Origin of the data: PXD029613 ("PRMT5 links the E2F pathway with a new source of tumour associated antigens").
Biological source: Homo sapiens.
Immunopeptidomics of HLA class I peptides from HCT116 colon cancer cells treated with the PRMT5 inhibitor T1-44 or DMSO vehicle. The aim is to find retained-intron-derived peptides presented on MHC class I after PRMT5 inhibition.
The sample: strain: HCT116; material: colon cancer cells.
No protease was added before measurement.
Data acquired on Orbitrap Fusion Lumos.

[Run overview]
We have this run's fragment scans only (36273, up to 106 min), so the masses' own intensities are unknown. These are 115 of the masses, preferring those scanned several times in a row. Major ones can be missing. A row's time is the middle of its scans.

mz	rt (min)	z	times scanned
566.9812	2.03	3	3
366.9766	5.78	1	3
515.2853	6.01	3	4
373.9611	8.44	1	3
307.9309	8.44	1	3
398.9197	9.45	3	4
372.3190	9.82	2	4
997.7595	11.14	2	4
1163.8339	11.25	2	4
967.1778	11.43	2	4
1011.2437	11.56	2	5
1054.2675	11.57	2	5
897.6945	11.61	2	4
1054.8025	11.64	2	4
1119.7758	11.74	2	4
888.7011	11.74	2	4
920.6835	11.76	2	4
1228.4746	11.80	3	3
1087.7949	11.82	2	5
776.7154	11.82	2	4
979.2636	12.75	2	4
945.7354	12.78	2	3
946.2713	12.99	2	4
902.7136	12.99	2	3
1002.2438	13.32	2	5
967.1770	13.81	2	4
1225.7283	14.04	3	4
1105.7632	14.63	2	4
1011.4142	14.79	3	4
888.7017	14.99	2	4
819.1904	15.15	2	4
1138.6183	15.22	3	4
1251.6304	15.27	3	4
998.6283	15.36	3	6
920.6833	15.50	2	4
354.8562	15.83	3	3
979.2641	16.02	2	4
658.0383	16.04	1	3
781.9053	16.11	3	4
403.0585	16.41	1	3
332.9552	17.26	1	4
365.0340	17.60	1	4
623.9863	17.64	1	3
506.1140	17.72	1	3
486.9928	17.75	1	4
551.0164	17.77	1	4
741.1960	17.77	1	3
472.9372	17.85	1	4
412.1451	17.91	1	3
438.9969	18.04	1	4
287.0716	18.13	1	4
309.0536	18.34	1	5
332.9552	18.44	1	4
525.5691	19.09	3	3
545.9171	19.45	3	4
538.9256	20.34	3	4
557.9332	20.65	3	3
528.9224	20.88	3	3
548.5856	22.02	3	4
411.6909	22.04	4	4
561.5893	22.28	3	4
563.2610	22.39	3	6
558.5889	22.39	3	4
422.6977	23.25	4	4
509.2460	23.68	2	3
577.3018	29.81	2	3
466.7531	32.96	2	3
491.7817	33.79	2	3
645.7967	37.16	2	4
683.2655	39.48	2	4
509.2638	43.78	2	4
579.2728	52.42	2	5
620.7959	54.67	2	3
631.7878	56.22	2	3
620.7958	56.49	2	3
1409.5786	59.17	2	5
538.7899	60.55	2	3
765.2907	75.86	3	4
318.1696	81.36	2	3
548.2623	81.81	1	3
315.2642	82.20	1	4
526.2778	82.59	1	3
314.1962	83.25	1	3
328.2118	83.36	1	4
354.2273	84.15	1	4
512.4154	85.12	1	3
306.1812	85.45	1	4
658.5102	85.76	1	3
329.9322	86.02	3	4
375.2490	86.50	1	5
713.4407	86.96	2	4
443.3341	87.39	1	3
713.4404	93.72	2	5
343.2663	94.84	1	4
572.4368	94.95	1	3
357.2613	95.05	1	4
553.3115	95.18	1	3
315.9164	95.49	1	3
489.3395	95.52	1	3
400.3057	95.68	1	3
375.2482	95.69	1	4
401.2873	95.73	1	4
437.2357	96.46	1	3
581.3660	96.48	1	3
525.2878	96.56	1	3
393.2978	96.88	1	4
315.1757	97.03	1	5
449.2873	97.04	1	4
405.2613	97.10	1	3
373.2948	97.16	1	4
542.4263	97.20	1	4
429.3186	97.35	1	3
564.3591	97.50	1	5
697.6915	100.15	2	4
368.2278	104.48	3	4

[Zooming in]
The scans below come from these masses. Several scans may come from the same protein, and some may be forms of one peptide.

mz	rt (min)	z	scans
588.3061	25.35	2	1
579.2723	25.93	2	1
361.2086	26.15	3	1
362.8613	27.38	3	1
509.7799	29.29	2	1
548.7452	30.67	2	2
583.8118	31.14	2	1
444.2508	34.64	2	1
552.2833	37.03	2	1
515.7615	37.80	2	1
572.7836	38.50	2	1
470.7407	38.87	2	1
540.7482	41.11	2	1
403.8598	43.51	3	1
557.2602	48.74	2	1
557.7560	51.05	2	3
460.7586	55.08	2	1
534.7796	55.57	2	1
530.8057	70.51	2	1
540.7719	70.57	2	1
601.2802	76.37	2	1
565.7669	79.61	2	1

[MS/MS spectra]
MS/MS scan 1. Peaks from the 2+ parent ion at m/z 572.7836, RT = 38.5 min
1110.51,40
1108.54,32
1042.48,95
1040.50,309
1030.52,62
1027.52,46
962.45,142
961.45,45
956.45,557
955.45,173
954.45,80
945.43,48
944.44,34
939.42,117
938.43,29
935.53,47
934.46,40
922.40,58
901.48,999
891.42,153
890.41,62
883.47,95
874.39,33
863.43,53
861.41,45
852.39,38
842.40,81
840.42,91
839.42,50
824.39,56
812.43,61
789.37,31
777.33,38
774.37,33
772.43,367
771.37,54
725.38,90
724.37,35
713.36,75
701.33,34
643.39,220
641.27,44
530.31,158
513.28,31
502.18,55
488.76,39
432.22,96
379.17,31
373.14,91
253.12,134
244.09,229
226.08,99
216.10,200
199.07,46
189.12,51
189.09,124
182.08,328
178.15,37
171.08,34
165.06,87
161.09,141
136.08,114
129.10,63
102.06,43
Proposed peptides:
1. NEEEIRANVA [99%]
Protein: Syntenin-1 (SDCBP, O00560)
What each peak is: [(102.06, "imm E"), (189.12, "y2"), (216.10, "a2"), (226.08, "b2-18"), (244.09, "b2"), (373.14, "b3"), (502.18, "b4"), (513.28, "y5-17"), (530.31, "y5"), (643.39, "y6"), (771.37, "b6"), (772.43, "y7"), (824.39, "b7-18"), (842.40, "b7"), (883.47, "y8-18"), (901.48, "y8"), (939.42, "b8-17"), (956.45, "b8"), (1030.52, "y9")]

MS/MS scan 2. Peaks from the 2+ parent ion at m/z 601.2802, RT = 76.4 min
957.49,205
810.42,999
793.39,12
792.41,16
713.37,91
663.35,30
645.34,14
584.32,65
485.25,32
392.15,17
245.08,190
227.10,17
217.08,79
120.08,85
Proposed peptides:
1. DEFPEVYRF [99%]
Protein: Tubulin epsilon chain (TUBE1, Q9UJT0)
What each peak is: [(120.08, "imm F"), (217.08, "a2"), (227.10, "int PE"), (245.08, "b2"), (392.15, "b3"), (485.25, "y3"), (584.32, "y4"), (645.34, "int PEVYR"), (713.37, "y5"), (792.41, "y6-18"), (793.39, "y6-17"), (810.42, "y6"), (957.49, "y7")]

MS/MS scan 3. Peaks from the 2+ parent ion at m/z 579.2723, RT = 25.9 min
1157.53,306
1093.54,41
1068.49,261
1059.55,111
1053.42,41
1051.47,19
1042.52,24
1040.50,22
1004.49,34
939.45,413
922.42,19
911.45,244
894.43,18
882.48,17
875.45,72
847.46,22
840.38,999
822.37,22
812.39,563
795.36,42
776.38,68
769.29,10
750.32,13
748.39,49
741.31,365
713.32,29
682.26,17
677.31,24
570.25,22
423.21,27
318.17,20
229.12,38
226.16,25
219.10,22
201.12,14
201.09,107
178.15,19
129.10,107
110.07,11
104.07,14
Proposed peptides:
1. REHM(ox)GNVVEA [99%]
Protein: Huntingtin-interacting protein K (HYPK, Q9NX55)
What each peak is: [(110.07, "imm H"), (201.09, "y2-18"), (201.12, "int VE-28"), (219.10, "y2"), (229.12, "int VE"), (318.17, "y3"), (423.21, "b3"), (570.25, "b4"), (677.31, "b6-64"), (713.32, "a6"), (741.31, "b6"), (776.38, "b7-64"), (812.39, "a7"), (822.37, "b7-18"), (840.38, "b7"), (875.45, "b8-64"), (911.45, "a8"), (922.42, "b8-17"), (939.45, "b8"), (1004.49, "b9-64"), (1040.50, "a9"), (1051.47, "b9-17"), (1068.49, "b9"), (1157.53, "p")]

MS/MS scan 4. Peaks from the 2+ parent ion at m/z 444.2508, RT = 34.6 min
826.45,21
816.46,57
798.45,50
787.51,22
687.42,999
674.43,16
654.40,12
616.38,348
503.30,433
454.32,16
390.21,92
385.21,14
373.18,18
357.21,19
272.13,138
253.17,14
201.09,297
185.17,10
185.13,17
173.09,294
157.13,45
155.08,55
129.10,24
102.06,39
Proposed peptides:
1. AEAIIRSGA [99%]
Protein: Centrosomal protein of 170 kDa (CEP170, Q5SW79)
What each peak is: [(102.06, "imm E"), (157.13, "int AI-28"), (173.09, "a2"), (185.13, "int AI"), (201.09, "b2"), (272.13, "b3"), (357.21, "a4"), (373.18, "y4-17"), (385.21, "b4"), (390.21, "y4"), (454.32, "int AIIR"), (503.30, "y5"), (616.38, "y6"), (654.40, "b6"), (687.42, "y7"), (798.45, "b8"), (816.46, "y8")]

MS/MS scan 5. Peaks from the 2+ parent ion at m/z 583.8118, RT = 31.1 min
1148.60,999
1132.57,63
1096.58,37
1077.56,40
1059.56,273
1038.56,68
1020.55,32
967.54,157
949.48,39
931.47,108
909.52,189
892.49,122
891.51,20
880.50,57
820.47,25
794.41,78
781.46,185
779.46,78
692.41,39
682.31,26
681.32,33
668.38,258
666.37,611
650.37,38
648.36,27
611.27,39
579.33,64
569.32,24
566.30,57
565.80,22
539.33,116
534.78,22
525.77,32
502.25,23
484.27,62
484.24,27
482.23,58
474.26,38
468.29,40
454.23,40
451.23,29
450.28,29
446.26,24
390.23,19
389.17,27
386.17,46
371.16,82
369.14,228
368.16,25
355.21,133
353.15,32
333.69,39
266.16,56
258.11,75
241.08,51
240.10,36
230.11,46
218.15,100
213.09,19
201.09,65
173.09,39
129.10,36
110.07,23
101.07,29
Proposed peptides:
1. QEQIEAIHKA [99%]
Protein: Splicing factor 3A subunit 1 (SF3A1, Q15459)
What each peak is: [(101.07, "a1"), (110.07, "imm H"), (218.15, "y2"), (230.11, "a2"), (240.10, "b2-18"), (241.08, "b2-17"), (258.11, "b2"), (266.16, "int HK"), (355.21, "y3"), (368.16, "b3-18"), (369.14, "b3-17"), (386.17, "b3"), (446.26, "y8-18^2"), (450.28, "y4-18"), (451.23, "int EAIH"), (468.29, "y4"), (482.23, "b4-17"), (539.33, "y5"), (611.27, "b5-17"), (650.37, "y6-18"), (668.38, "y6"), (681.32, "b6-18"), (682.31, "b6-17"), (781.46, "y7"), (794.41, "b7-18"), (891.51, "y8-18"), (892.49, "y8-17"), (909.52, "y8"), (931.47, "b8-18"), (949.48, "b8"), (1020.55, "y9-18"), (1038.56, "y9"), (1059.56, "b9-18"), (1077.56, "b9")]
Probably mixed in: AESTLPGRHTV (2+), giving b2 201.09, b4 389.17, b5 502.25, y5 569.32, y6 666.37, y7 779.46, y8 880.50, y9 967.54, y10 1096.58

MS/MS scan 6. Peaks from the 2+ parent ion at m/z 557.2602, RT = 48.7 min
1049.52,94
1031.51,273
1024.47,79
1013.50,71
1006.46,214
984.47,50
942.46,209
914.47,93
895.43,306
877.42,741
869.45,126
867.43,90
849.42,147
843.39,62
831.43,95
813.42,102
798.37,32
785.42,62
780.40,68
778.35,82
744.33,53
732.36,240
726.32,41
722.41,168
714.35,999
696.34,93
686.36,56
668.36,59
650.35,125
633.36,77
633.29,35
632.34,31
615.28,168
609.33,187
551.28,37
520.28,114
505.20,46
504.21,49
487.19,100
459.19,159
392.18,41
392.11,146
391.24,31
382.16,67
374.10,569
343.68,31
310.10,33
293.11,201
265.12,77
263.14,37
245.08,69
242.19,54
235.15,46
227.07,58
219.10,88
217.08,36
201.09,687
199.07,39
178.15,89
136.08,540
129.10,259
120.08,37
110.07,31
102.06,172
Proposed peptides:
1. EDM(ox)LKVYEA [99%]
Protein: Desmoplakin (DSP, P15924)
What each peak is: [(102.06, "a1"), (136.08, "imm Y"), (201.09, "y2-18"), (217.08, "a2"), (219.10, "y2"), (227.07, "b2-18"), (235.15, "int VY-28"), (242.19, "int LK"), (245.08, "b2"), (263.14, "int VY"), (265.12, "int YE-28"), (293.11, "int YE"), (374.10, "b3-18"), (382.16, "y3"), (391.24, "int KVY"), (392.11, "b3"), (392.18, "int VYE"), (487.19, "b4-18"), (505.20, "b4"), (520.28, "int KVYE"), (609.33, "y5"), (615.28, "b5-18"), (633.29, "b5"), (668.36, "b6-64"), (714.35, "b6-18"), (722.41, "y6"), (732.36, "b6"), (831.43, "b7-64"), (867.43, "a7"), (869.45, "y7"), (877.42, "b7-18"), (895.43, "b7"), (984.47, "y8"), (1006.46, "b8-18"), (1024.47, "b8")]

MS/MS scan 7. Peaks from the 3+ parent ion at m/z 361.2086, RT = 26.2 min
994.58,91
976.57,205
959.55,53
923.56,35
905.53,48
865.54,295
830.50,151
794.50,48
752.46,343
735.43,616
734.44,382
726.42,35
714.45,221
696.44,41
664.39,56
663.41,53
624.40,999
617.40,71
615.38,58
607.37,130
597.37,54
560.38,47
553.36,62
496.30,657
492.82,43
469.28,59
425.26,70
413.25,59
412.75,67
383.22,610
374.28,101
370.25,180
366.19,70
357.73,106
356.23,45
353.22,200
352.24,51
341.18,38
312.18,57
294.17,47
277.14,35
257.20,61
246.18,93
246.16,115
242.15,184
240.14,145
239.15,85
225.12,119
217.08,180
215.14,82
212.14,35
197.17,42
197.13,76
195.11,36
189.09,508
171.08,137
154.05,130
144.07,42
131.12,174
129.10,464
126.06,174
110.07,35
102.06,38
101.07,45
Proposed peptides:
1. SELQKIHRA [99%]
Protein: Ankyrin repeat domain-containing protein 20B (ANKRD20A8P, Q5CZ79) (or a close relative)
What each peak is: [(101.07, "imm Q"), (102.06, "imm E"), (110.07, "imm H"), (189.09, "a2"), (217.08, "b2"), (242.15, "int LQ"), (246.16, "y2"), (294.17, "int HR"), (366.19, "y3-17"), (383.22, "y3"), (496.30, "y4"), (607.37, "y5-17"), (624.40, "y5"), (735.43, "y6-17"), (752.46, "y6"), (865.54, "y7"), (976.57, "y8-18"), (994.58, "y8")]
Probably mixed in: KLQPGSVKKV (3+), giving y2 246.18, b3 370.25, y3 374.28, y5 560.38, y6 617.40, y7 714.45

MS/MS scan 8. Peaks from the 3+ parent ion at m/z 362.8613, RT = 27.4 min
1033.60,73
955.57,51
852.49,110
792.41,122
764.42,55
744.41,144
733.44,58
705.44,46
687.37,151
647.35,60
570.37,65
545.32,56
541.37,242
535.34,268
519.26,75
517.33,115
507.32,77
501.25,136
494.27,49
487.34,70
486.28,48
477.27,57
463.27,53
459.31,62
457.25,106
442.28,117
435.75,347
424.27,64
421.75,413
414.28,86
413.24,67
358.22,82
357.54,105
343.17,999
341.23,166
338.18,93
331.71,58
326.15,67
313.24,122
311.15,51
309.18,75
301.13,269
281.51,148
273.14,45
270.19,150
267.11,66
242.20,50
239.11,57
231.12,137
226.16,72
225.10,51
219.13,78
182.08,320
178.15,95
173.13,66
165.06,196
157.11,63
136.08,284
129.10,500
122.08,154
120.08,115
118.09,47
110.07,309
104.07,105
Proposed peptides:
1. RADPKHSLY [99%]
Protein: Tubulin epsilon chain (TUBE1, Q9UJT0)
What each peak is: [(110.07, "imm H"), (136.08, "imm Y"), (182.08, "y1"), (326.15, "b3-17"), (338.18, "int HSL"), (343.17, "b3"), (501.25, "y4-18"), (519.26, "y4"), (647.35, "y5"), (687.37, "b6-18"), (744.41, "y6"), (764.42, "a7"), (792.41, "b7")]

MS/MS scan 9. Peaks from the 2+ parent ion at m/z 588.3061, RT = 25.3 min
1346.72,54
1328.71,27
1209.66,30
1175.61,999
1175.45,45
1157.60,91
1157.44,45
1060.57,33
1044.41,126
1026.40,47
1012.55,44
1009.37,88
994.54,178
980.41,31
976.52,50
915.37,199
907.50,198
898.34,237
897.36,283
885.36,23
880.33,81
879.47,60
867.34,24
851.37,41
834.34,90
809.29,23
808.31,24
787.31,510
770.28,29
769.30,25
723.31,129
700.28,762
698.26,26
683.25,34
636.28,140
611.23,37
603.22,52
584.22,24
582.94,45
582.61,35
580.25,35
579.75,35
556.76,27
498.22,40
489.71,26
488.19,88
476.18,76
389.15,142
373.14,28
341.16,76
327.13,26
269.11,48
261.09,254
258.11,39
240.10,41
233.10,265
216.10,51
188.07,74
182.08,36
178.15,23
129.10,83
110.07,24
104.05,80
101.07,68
Proposed peptides:
1. KRKTYTESY [80%]
Protein: Zinc finger C2HC domain-containing protein 1A (ZC2HC1A, Q96GY0), if the peptide is right
What each peak is: [(182.08, "y1"), (269.11, "y2"), (907.50, "b7"), (976.52, "b8-18"), (994.54, "b8"), (1175.61, "p")]
Probably mixed in: MEQSPDM(ox)HNA (2+), giving b2 261.09, y3 341.16, b3 389.15, b4 476.18, y4 488.19, y5 603.22, y6 700.28, y7 787.31, y8 915.37, y9 1044.41

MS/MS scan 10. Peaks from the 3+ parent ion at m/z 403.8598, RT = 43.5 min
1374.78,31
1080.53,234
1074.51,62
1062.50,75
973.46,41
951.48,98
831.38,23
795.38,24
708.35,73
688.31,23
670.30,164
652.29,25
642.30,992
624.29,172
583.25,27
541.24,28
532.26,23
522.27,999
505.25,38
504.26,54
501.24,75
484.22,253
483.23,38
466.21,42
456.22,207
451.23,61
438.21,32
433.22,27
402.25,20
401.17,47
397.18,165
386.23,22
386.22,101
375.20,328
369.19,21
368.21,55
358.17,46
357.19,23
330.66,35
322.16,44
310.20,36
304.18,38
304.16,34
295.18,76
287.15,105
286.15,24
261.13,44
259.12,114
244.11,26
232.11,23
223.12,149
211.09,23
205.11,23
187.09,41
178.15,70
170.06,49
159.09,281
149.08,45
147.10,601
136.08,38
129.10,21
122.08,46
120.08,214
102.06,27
Proposed peptides:
1. EERSWFREA [99%]
Protein: TGF-beta receptor type-1 (TGFBR1, P36897) (or a close relative)
What each peak is: [(102.06, "a1"), (120.08, "imm F"), (159.09, "imm W"), (286.15, "int ER"), (304.18, "int FR"), (357.19, "y3-18"), (358.17, "y3-17"), (375.20, "y3"), (397.18, "b3-18"), (433.22, "int FRE"), (484.22, "b4-18"), (504.26, "y4-18"), (505.25, "y4-17"), (522.27, "y4"), (532.26, "y8-17^2"), (670.30, "b5-18"), (688.31, "b5"), (708.35, "y5"), (795.38, "y6"), (951.48, "y7"), (973.46, "b7-18"), (1080.53, "y8")]

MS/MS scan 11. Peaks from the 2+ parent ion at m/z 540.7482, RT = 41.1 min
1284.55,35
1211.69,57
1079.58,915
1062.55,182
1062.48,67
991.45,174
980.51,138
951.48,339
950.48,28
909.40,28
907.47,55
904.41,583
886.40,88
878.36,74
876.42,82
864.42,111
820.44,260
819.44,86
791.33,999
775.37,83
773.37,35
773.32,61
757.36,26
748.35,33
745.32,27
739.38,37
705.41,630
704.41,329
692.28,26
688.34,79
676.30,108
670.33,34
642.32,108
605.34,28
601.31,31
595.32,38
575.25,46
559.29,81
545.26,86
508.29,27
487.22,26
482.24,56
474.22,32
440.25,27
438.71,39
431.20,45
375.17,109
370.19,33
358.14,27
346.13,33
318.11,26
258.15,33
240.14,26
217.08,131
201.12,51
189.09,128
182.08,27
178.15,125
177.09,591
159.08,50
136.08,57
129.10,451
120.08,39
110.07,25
Proposed peptides:
1. SEEKAMDISA [99%]
Protein: Centrosomal protein of 170 kDa (CEP170, Q5SW79)
What each peak is: [(159.08, "y2-18"), (177.09, "y2"), (189.09, "a2"), (217.08, "b2"), (318.11, "int AMD"), (346.13, "b3"), (431.20, "int AMDI"), (474.22, "b4"), (487.22, "b9-18^2"), (545.26, "b5"), (676.30, "b6"), (773.32, "b7-18"), (791.33, "b7"), (864.42, "y8"), (876.42, "a8"), (886.40, "b8-18"), (904.41, "b8"), (991.45, "b9")]
Probably mixed in: KMDPVAYRV (2+), giving b3 375.17, y4 508.29, y6 704.41, y7 819.44, y8 950.48

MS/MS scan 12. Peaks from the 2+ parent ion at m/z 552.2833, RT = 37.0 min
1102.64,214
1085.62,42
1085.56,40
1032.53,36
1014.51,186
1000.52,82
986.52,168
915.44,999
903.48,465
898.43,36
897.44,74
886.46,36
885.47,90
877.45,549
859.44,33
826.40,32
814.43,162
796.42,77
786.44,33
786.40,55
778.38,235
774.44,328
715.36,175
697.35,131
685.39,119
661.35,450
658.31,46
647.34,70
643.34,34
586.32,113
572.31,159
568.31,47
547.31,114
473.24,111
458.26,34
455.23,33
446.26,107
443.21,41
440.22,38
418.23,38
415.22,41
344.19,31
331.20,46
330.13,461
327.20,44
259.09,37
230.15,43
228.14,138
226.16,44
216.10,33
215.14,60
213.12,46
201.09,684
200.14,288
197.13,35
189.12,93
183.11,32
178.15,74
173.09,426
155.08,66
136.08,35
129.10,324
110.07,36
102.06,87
Proposed peptides:
1. AEEINTKEVA [99%]
Protein: One cut domain family member 3 (ONECUT3, O60422)
What each peak is: [(102.06, "imm E"), (173.09, "a2"), (189.12, "y2"), (200.14, "int IN-28"), (201.09, "b2"), (216.10, "int NT"), (228.14, "int IN"), (230.15, "int TK"), (259.09, "int EE"), (330.13, "b3"), (344.19, "int NTK"), (415.22, "a4"), (443.21, "b4"), (446.26, "y4"), (458.26, "int TKEV"), (473.24, "int NTKE"), (547.31, "y5"), (643.34, "y6-18"), (658.31, "b6"), (661.35, "y6"), (774.44, "y7"), (786.40, "b7"), (885.47, "y8-18"), (886.46, "y8-17"), (897.44, "b8-18"), (898.43, "b8-17"), (903.48, "y8"), (915.44, "b8"), (986.52, "a9"), (1014.51, "b9"), (1032.53, "y9")]

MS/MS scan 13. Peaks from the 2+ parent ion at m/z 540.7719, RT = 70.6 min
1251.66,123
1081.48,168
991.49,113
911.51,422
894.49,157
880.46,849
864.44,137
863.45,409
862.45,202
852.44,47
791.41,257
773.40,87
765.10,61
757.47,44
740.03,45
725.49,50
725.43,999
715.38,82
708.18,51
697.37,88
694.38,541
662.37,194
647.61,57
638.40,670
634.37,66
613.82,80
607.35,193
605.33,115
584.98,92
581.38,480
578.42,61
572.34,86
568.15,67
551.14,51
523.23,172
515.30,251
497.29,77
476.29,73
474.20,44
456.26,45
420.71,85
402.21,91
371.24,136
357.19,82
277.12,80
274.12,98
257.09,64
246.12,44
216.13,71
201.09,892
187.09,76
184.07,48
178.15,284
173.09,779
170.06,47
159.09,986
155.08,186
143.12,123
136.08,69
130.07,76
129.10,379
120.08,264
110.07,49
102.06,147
Proposed peptides:
1. AEWSKLFEA [99%]
Protein: Poly(A) polymerase alpha (PAPOLA, P51003) (or a close relative)
What each peak is: [(102.06, "imm E"), (120.08, "imm F"), (159.09, "imm W"), (173.09, "a2"), (201.09, "b2"), (402.21, "int WSK"), (474.20, "b4"), (476.29, "int SKLF"), (515.30, "int WSKL"), (607.35, "y5"), (694.38, "y6"), (697.37, "b6-18"), (715.38, "b6"), (862.45, "b7"), (880.46, "y7"), (991.49, "b8")]

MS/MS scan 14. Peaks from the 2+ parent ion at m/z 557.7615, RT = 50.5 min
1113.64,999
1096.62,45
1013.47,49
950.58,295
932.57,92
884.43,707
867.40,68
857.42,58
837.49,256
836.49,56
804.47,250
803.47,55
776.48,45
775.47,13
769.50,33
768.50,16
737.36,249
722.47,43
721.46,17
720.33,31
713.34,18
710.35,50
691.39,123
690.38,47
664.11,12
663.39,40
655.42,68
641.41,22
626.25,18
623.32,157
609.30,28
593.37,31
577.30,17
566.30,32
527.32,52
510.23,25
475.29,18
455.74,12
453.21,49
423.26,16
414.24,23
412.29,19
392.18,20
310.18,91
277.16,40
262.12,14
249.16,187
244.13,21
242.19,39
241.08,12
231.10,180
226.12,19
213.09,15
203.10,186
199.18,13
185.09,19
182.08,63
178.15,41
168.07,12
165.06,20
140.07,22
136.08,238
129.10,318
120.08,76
Proposed peptides:
1. TEFNGIRDY [99%]
Protein: Inactive ubiquitin thioesterase OTULINL (OTULINL, Q9NUU6)
What each peak is: [(120.08, "imm F"), (136.08, "imm Y"), (182.08, "y1"), (203.10, "a2"), (213.09, "b2-18"), (231.10, "b2"), (453.21, "y3"), (566.30, "y4"), (623.32, "y5"), (720.33, "y6-17"), (737.36, "y6"), (867.40, "y7-17"), (884.43, "y7"), (1013.47, "y8")]
Probably mixed in: YLDKGILKY (2+), giving b2 277.16, y2 310.18, b3 392.18, y3 423.26, b5 577.30, y5 593.37, b6 690.38, y6 721.46, b7 803.47, y7 836.49

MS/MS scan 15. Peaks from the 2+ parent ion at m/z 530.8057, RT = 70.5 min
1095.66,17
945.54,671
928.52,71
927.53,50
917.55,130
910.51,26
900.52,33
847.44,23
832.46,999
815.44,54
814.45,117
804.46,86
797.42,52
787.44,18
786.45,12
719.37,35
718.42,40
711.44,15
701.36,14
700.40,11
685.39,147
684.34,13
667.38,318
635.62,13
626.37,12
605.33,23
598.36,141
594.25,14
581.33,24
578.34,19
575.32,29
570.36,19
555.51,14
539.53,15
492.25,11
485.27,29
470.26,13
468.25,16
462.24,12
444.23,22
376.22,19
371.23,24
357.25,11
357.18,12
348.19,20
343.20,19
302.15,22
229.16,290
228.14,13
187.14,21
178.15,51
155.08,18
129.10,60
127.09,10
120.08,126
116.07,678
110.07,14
Proposed peptides:
1. KEINISFIP [99%]
Protein: Syntaxin-binding protein 3 (STXBP3, O00186)
What each peak is: [(116.07, "y1"), (120.08, "imm F"), (228.14, "int IN"), (229.16, "y2"), (343.20, "b6^2"), (348.19, "int ISF"), (357.18, "int EIN"), (371.23, "b3"), (376.22, "y3"), (462.24, "int NISF"), (468.25, "b4-17"), (470.26, "int EINI"), (485.27, "b4"), (570.36, "a5"), (581.33, "b5-17"), (598.36, "b5"), (667.38, "b6-18"), (685.39, "b6"), (804.46, "a7"), (814.45, "b7-18"), (815.44, "b7-17"), (832.46, "b7"), (917.55, "a8"), (927.53, "b8-18"), (928.52, "b8-17"), (945.54, "b8")]

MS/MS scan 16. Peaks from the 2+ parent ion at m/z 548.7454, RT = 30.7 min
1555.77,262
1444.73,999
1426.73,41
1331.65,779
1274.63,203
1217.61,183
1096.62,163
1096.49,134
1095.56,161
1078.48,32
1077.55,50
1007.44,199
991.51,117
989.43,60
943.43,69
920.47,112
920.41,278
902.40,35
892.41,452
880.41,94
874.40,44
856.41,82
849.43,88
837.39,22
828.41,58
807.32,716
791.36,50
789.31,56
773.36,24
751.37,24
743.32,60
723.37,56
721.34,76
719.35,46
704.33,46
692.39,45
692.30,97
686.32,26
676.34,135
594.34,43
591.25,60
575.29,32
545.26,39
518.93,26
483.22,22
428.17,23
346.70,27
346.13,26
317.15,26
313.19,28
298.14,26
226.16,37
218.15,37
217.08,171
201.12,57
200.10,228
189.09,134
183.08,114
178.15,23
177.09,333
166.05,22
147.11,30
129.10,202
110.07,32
Relative to scan 11, this peptide measures about 15.99 Da heavier. Recurring here: scan 11's b2, b3, b5 and y2. Shifted by that mass: scan 11's b6 to 692.30, b7 to 807.32, b8 to 920.41, b9 to 1007.44, y8 to 880.41.
Proposed peptides:
1. SEEKAM(ox)DISA [99%]
Protein: Centrosomal protein of 170 kDa (CEP170, Q5SW79)
What each peak is: [(177.09, "y2"), (189.09, "a2"), (217.08, "b2"), (346.13, "b3"), (545.26, "b5"), (692.30, "b6"), (743.32, "b7-64"), (751.37, "y7"), (789.31, "b7-18"), (807.32, "b7"), (856.41, "b8-64"), (880.41, "y8"), (892.41, "a8"), (902.40, "b8-18"), (920.41, "b8"), (989.43, "b9-18"), (1007.44, "b9"), (1096.49, "p")]

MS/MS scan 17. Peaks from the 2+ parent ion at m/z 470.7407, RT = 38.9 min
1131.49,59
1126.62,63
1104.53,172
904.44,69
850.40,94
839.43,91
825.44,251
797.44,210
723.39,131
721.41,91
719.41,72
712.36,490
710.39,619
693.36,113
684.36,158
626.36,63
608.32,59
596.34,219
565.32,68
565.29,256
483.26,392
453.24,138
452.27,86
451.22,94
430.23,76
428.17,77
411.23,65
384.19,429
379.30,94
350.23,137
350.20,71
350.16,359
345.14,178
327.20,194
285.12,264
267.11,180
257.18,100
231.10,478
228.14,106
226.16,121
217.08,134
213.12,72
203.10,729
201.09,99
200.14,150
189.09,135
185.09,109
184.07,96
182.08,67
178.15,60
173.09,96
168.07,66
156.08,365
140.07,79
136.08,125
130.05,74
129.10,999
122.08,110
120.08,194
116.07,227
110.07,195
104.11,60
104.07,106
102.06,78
Proposed peptides:
1. TENLVVEH [99%]
Protein: Zinc finger and BTB domain-containing protein 1 (ZBTB1, Q9Y2K1)
What each peak is: [(102.06, "imm E"), (110.07, "imm H"), (156.08, "y1"), (203.10, "a2"), (231.10, "b2"), (267.11, "y2-18"), (285.12, "y2"), (327.20, "int NLV"), (345.14, "b3"), (384.19, "y3"), (483.26, "y4"), (596.34, "y5"), (693.36, "y6-17"), (710.39, "y6"), (839.43, "y7")]

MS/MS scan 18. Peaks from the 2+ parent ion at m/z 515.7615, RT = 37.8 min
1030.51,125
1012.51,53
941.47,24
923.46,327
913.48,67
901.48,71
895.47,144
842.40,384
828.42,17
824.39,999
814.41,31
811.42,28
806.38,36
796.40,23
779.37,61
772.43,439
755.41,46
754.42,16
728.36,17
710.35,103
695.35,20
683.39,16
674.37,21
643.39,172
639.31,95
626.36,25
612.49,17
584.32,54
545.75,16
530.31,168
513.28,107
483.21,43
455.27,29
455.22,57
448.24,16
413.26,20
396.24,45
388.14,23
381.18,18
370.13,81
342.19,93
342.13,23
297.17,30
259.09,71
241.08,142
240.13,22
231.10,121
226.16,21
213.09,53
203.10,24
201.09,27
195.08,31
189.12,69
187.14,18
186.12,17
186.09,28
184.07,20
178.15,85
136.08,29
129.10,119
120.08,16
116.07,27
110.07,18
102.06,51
Relative to scan 1, the neutral mass is about 114.04 Da lighter. Recurring here: that scan's y2, y5, y6, y7 and y8. Shifted by that mass: scan 1's b3 to 259.09 (b2 here), b4 to 388.14 (b3 here), b7 to 728.36 (b6 here), b8 to 842.40 (b7 here).
Proposed peptides:
1. EEEIRANVA [99%]
Protein: Syntenin-1 (SDCBP, O00560)
What each peak is: [(102.06, "a1"), (186.09, "int AN"), (189.12, "y2"), (231.10, "a2"), (241.08, "b2-18"), (259.09, "b2"), (342.19, "int RAN"), (370.13, "b3-18"), (388.14, "b3"), (455.27, "int IRAN"), (483.21, "b4-18"), (513.28, "y5-17"), (530.31, "y5"), (626.36, "y6-17"), (639.31, "b5-18"), (643.39, "y6"), (710.35, "b6-18"), (728.36, "b6"), (754.42, "y7-18"), (755.41, "y7-17"), (772.43, "y7"), (814.41, "a7"), (824.39, "b7-18"), (842.40, "b7"), (901.48, "y8"), (913.48, "a8"), (923.46, "b8-18"), (941.47, "b8")]

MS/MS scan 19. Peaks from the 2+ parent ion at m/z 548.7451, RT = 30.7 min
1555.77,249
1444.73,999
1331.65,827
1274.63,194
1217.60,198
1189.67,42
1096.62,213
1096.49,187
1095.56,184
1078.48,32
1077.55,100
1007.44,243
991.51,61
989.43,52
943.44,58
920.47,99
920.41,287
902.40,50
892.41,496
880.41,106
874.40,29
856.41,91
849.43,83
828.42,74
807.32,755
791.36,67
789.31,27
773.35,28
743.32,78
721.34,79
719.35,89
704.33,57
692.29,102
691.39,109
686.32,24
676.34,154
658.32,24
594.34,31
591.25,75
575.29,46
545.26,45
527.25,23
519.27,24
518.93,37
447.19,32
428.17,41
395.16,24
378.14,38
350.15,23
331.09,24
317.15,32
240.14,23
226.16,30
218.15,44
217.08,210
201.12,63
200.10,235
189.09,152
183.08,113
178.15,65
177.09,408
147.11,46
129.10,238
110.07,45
The same precursor as scan 16 and at about the same time. Recurring here: that scan's b2, b5, b6, b7, b8, b9, y2 and y8.
Proposed peptides:
1. SEEKAM(ox)DISA [99%]
Protein: Centrosomal protein of 170 kDa (CEP170, Q5SW79)
What each peak is: [(177.09, "y2"), (189.09, "a2"), (217.08, "b2"), (395.16, "b7-18^2"), (447.19, "int AM(ox)DI"), (527.25, "b5-18"), (545.26, "b5"), (692.29, "b6"), (743.32, "b7-64"), (789.31, "b7-18"), (807.32, "b7"), (856.41, "b8-64"), (880.41, "y8"), (892.41, "a8"), (902.40, "b8-18"), (920.41, "b8"), (943.44, "b9-64"), (989.43, "b9-18"), (1007.44, "b9"), (1096.49, "p")]

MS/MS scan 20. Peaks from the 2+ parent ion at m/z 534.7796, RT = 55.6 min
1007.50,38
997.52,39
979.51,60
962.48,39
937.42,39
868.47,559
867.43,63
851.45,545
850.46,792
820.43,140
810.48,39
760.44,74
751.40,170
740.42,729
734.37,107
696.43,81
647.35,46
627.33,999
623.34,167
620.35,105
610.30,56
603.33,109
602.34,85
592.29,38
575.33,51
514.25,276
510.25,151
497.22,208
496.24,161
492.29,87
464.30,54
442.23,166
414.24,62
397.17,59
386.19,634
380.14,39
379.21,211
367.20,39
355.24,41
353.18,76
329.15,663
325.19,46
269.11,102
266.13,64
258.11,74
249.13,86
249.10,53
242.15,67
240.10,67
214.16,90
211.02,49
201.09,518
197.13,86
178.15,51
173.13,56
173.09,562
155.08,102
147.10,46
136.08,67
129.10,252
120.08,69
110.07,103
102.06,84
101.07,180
Proposed peptides:
1. AEQILQHMV [99%]
Protein: E3 ubiquitin-protein ligase ARIH1 (ARIH1, Q9Y4X5)
What each peak is: [(101.07, "imm Q"), (102.06, "imm E"), (110.07, "imm H"), (173.09, "a2"), (201.09, "b2"), (214.16, "int QI-28"), (240.10, "int EQ-18"), (242.15, "int QI"), (249.13, "y2"), (258.11, "int EQ"), (266.13, "int QH"), (269.11, "int HM"), (329.15, "b3"), (355.24, "int QIL"), (379.21, "int LQH"), (386.19, "y3"), (397.17, "int QHM"), (414.24, "a4"), (442.23, "b4"), (492.29, "int ILQH"), (496.24, "y4-18"), (497.22, "y4-17"), (510.25, "int LQHM"), (514.25, "y4"), (610.30, "y5-17"), (627.33, "y5"), (740.42, "y6"), (820.43, "b7"), (851.45, "y7-17"), (868.47, "y7"), (979.51, "y8-18"), (997.52, "y8")]

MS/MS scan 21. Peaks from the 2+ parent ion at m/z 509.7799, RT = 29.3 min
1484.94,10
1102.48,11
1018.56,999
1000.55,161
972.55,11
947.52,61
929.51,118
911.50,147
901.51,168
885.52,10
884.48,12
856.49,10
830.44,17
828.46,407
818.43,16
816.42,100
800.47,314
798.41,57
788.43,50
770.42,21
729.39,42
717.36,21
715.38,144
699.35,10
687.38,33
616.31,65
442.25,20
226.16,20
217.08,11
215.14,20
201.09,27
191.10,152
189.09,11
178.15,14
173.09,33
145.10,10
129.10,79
Proposed peptides:
1. SERKDVLTA [99%]
Protein: SUN domain-containing protein 1 (SUN1, O94901)
What each peak is: [(173.09, "y2-18"), (189.09, "a2"), (191.10, "y2"), (217.08, "b2"), (616.31, "b5"), (687.38, "a6"), (715.38, "b6"), (800.47, "a7"), (828.46, "b7"), (901.51, "a8"), (911.50, "b8-18"), (929.51, "b8"), (1018.56, "p")]

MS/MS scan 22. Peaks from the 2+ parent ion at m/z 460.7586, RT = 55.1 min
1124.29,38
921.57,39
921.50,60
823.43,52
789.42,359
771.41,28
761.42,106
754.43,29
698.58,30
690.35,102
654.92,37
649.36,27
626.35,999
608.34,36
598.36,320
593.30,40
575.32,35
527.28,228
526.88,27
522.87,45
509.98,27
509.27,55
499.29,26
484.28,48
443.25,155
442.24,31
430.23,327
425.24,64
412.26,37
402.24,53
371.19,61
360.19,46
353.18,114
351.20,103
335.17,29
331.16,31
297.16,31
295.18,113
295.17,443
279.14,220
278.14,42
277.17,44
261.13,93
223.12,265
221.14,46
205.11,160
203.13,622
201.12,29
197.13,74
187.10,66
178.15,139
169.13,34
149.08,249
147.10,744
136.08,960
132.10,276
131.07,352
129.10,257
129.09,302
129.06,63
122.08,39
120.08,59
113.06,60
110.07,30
Proposed peptides:
1. KSDVPVYL [99%]
Protein: Centrosomal protein of 170 kDa (CEP170, Q5SW79)
What each peak is: [(132.10, "y1"), (136.08, "imm Y"), (295.17, "y2"), (331.16, "b3"), (360.19, "int PVY"), (402.24, "a4"), (430.23, "b4"), (499.29, "a5"), (509.27, "b5-18"), (527.28, "b5"), (598.36, "a6"), (608.34, "b6-18"), (626.35, "b6"), (761.42, "a7"), (771.41, "b7-18"), (789.42, "b7")]

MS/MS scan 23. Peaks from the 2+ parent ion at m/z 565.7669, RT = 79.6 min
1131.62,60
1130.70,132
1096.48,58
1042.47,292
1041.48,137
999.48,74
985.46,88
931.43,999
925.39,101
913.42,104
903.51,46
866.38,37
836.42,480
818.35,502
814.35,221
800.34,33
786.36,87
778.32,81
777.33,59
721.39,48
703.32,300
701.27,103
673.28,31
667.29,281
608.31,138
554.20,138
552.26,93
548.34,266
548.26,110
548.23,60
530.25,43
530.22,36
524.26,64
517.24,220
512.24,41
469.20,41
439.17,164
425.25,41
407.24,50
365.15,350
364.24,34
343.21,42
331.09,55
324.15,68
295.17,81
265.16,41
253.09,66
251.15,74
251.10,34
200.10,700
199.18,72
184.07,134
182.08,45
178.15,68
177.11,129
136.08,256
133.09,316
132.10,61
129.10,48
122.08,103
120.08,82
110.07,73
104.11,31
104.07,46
Proposed peptides:
1. AQIDWHDFV [99%]
Protein: Splicing factor 3A subunit 1 (SF3A1, Q15459)
What each peak is: [(110.07, "imm H"), (120.08, "imm F"), (200.10, "b2"), (253.09, "int HD"), (265.16, "y2"), (324.15, "int WH"), (439.17, "int DWH"), (517.24, "y4"), (530.25, "y8^2"), (552.26, "int IDWH"), (554.20, "int DWHD"), (703.32, "y5"), (800.34, "y6-18"), (818.35, "y6"), (866.38, "b7"), (913.42, "y7-18"), (931.43, "y7"), (1041.48, "y8-18"), (1042.47, "y8-17")]

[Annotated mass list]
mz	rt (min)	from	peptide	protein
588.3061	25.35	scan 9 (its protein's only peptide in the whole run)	KRKTYTESY (uncertain)	ZC2HC1A, if the peptide is right (rests on one peptide)
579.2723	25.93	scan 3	REHM(ox)GNVVEA	HYPK
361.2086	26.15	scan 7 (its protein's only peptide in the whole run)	SELQKIHRA	ANKRD20A8P (or a close relative) (rests on one peptide)
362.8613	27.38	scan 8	RADPKHSLY	TUBE1
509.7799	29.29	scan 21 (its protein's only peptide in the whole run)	SERKDVLTA	SUN1 (rests on one peptide)
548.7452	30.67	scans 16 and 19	SEEKAM(ox)DISA	CEP170
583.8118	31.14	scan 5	QEQIEAIHKA	SF3A1
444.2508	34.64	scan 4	AEAIIRSGA	CEP170
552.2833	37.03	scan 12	AEEINTKEVA	ONECUT3
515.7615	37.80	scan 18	EEEIRANVA	SDCBP
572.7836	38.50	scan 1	NEEEIRANVA	SDCBP
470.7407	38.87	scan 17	TENLVVEH	ZBTB1
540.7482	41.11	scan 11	SEEKAMDISA	CEP170
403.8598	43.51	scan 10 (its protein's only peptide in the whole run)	EERSWFREA	TGFBR1 (or a close relative) (rests on one peptide)
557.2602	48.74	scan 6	EDM(ox)LKVYEA	DSP
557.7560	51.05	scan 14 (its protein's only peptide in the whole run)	TEFNGIRDY	OTULINL (rests on one peptide)
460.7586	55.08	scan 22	KSDVPVYL	CEP170
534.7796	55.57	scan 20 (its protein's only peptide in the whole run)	AEQILQHMV	ARIH1 (rests on one peptide)
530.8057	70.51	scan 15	KEINISFIP	STXBP3
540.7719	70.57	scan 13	AEWSKLFEA	PAPOLA (or a close relative)
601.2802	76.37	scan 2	DEFPEVYRF	TUBE1
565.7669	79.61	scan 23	AQIDWHDFV	SF3A1

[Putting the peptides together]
- Scans 1 and 18: 2 peptides of Syntenin-1 (SDCBP, O00560). These scans cover residues 62-71 of its 298 residues.
- Scans 2 and 8: 2 peptides of Tubulin epsilon chain (TUBE1, Q9UJT0). These scans cover residues 165-173 and 335-343 of its 475 residues.
- Scans 4, 11, 16, 19 and 22: 3 peptides of Centrosomal protein of 170 kDa (CEP170, Q5SW79). These scans cover residues 160-169, 358-365 and 1181-1189 of its 1584 residues.
- Scans 5 and 23: 2 peptides of Splicing factor 3A subunit 1 (SF3A1, Q15459). These scans cover residues 272-280 and 523-532 of its 793 residues.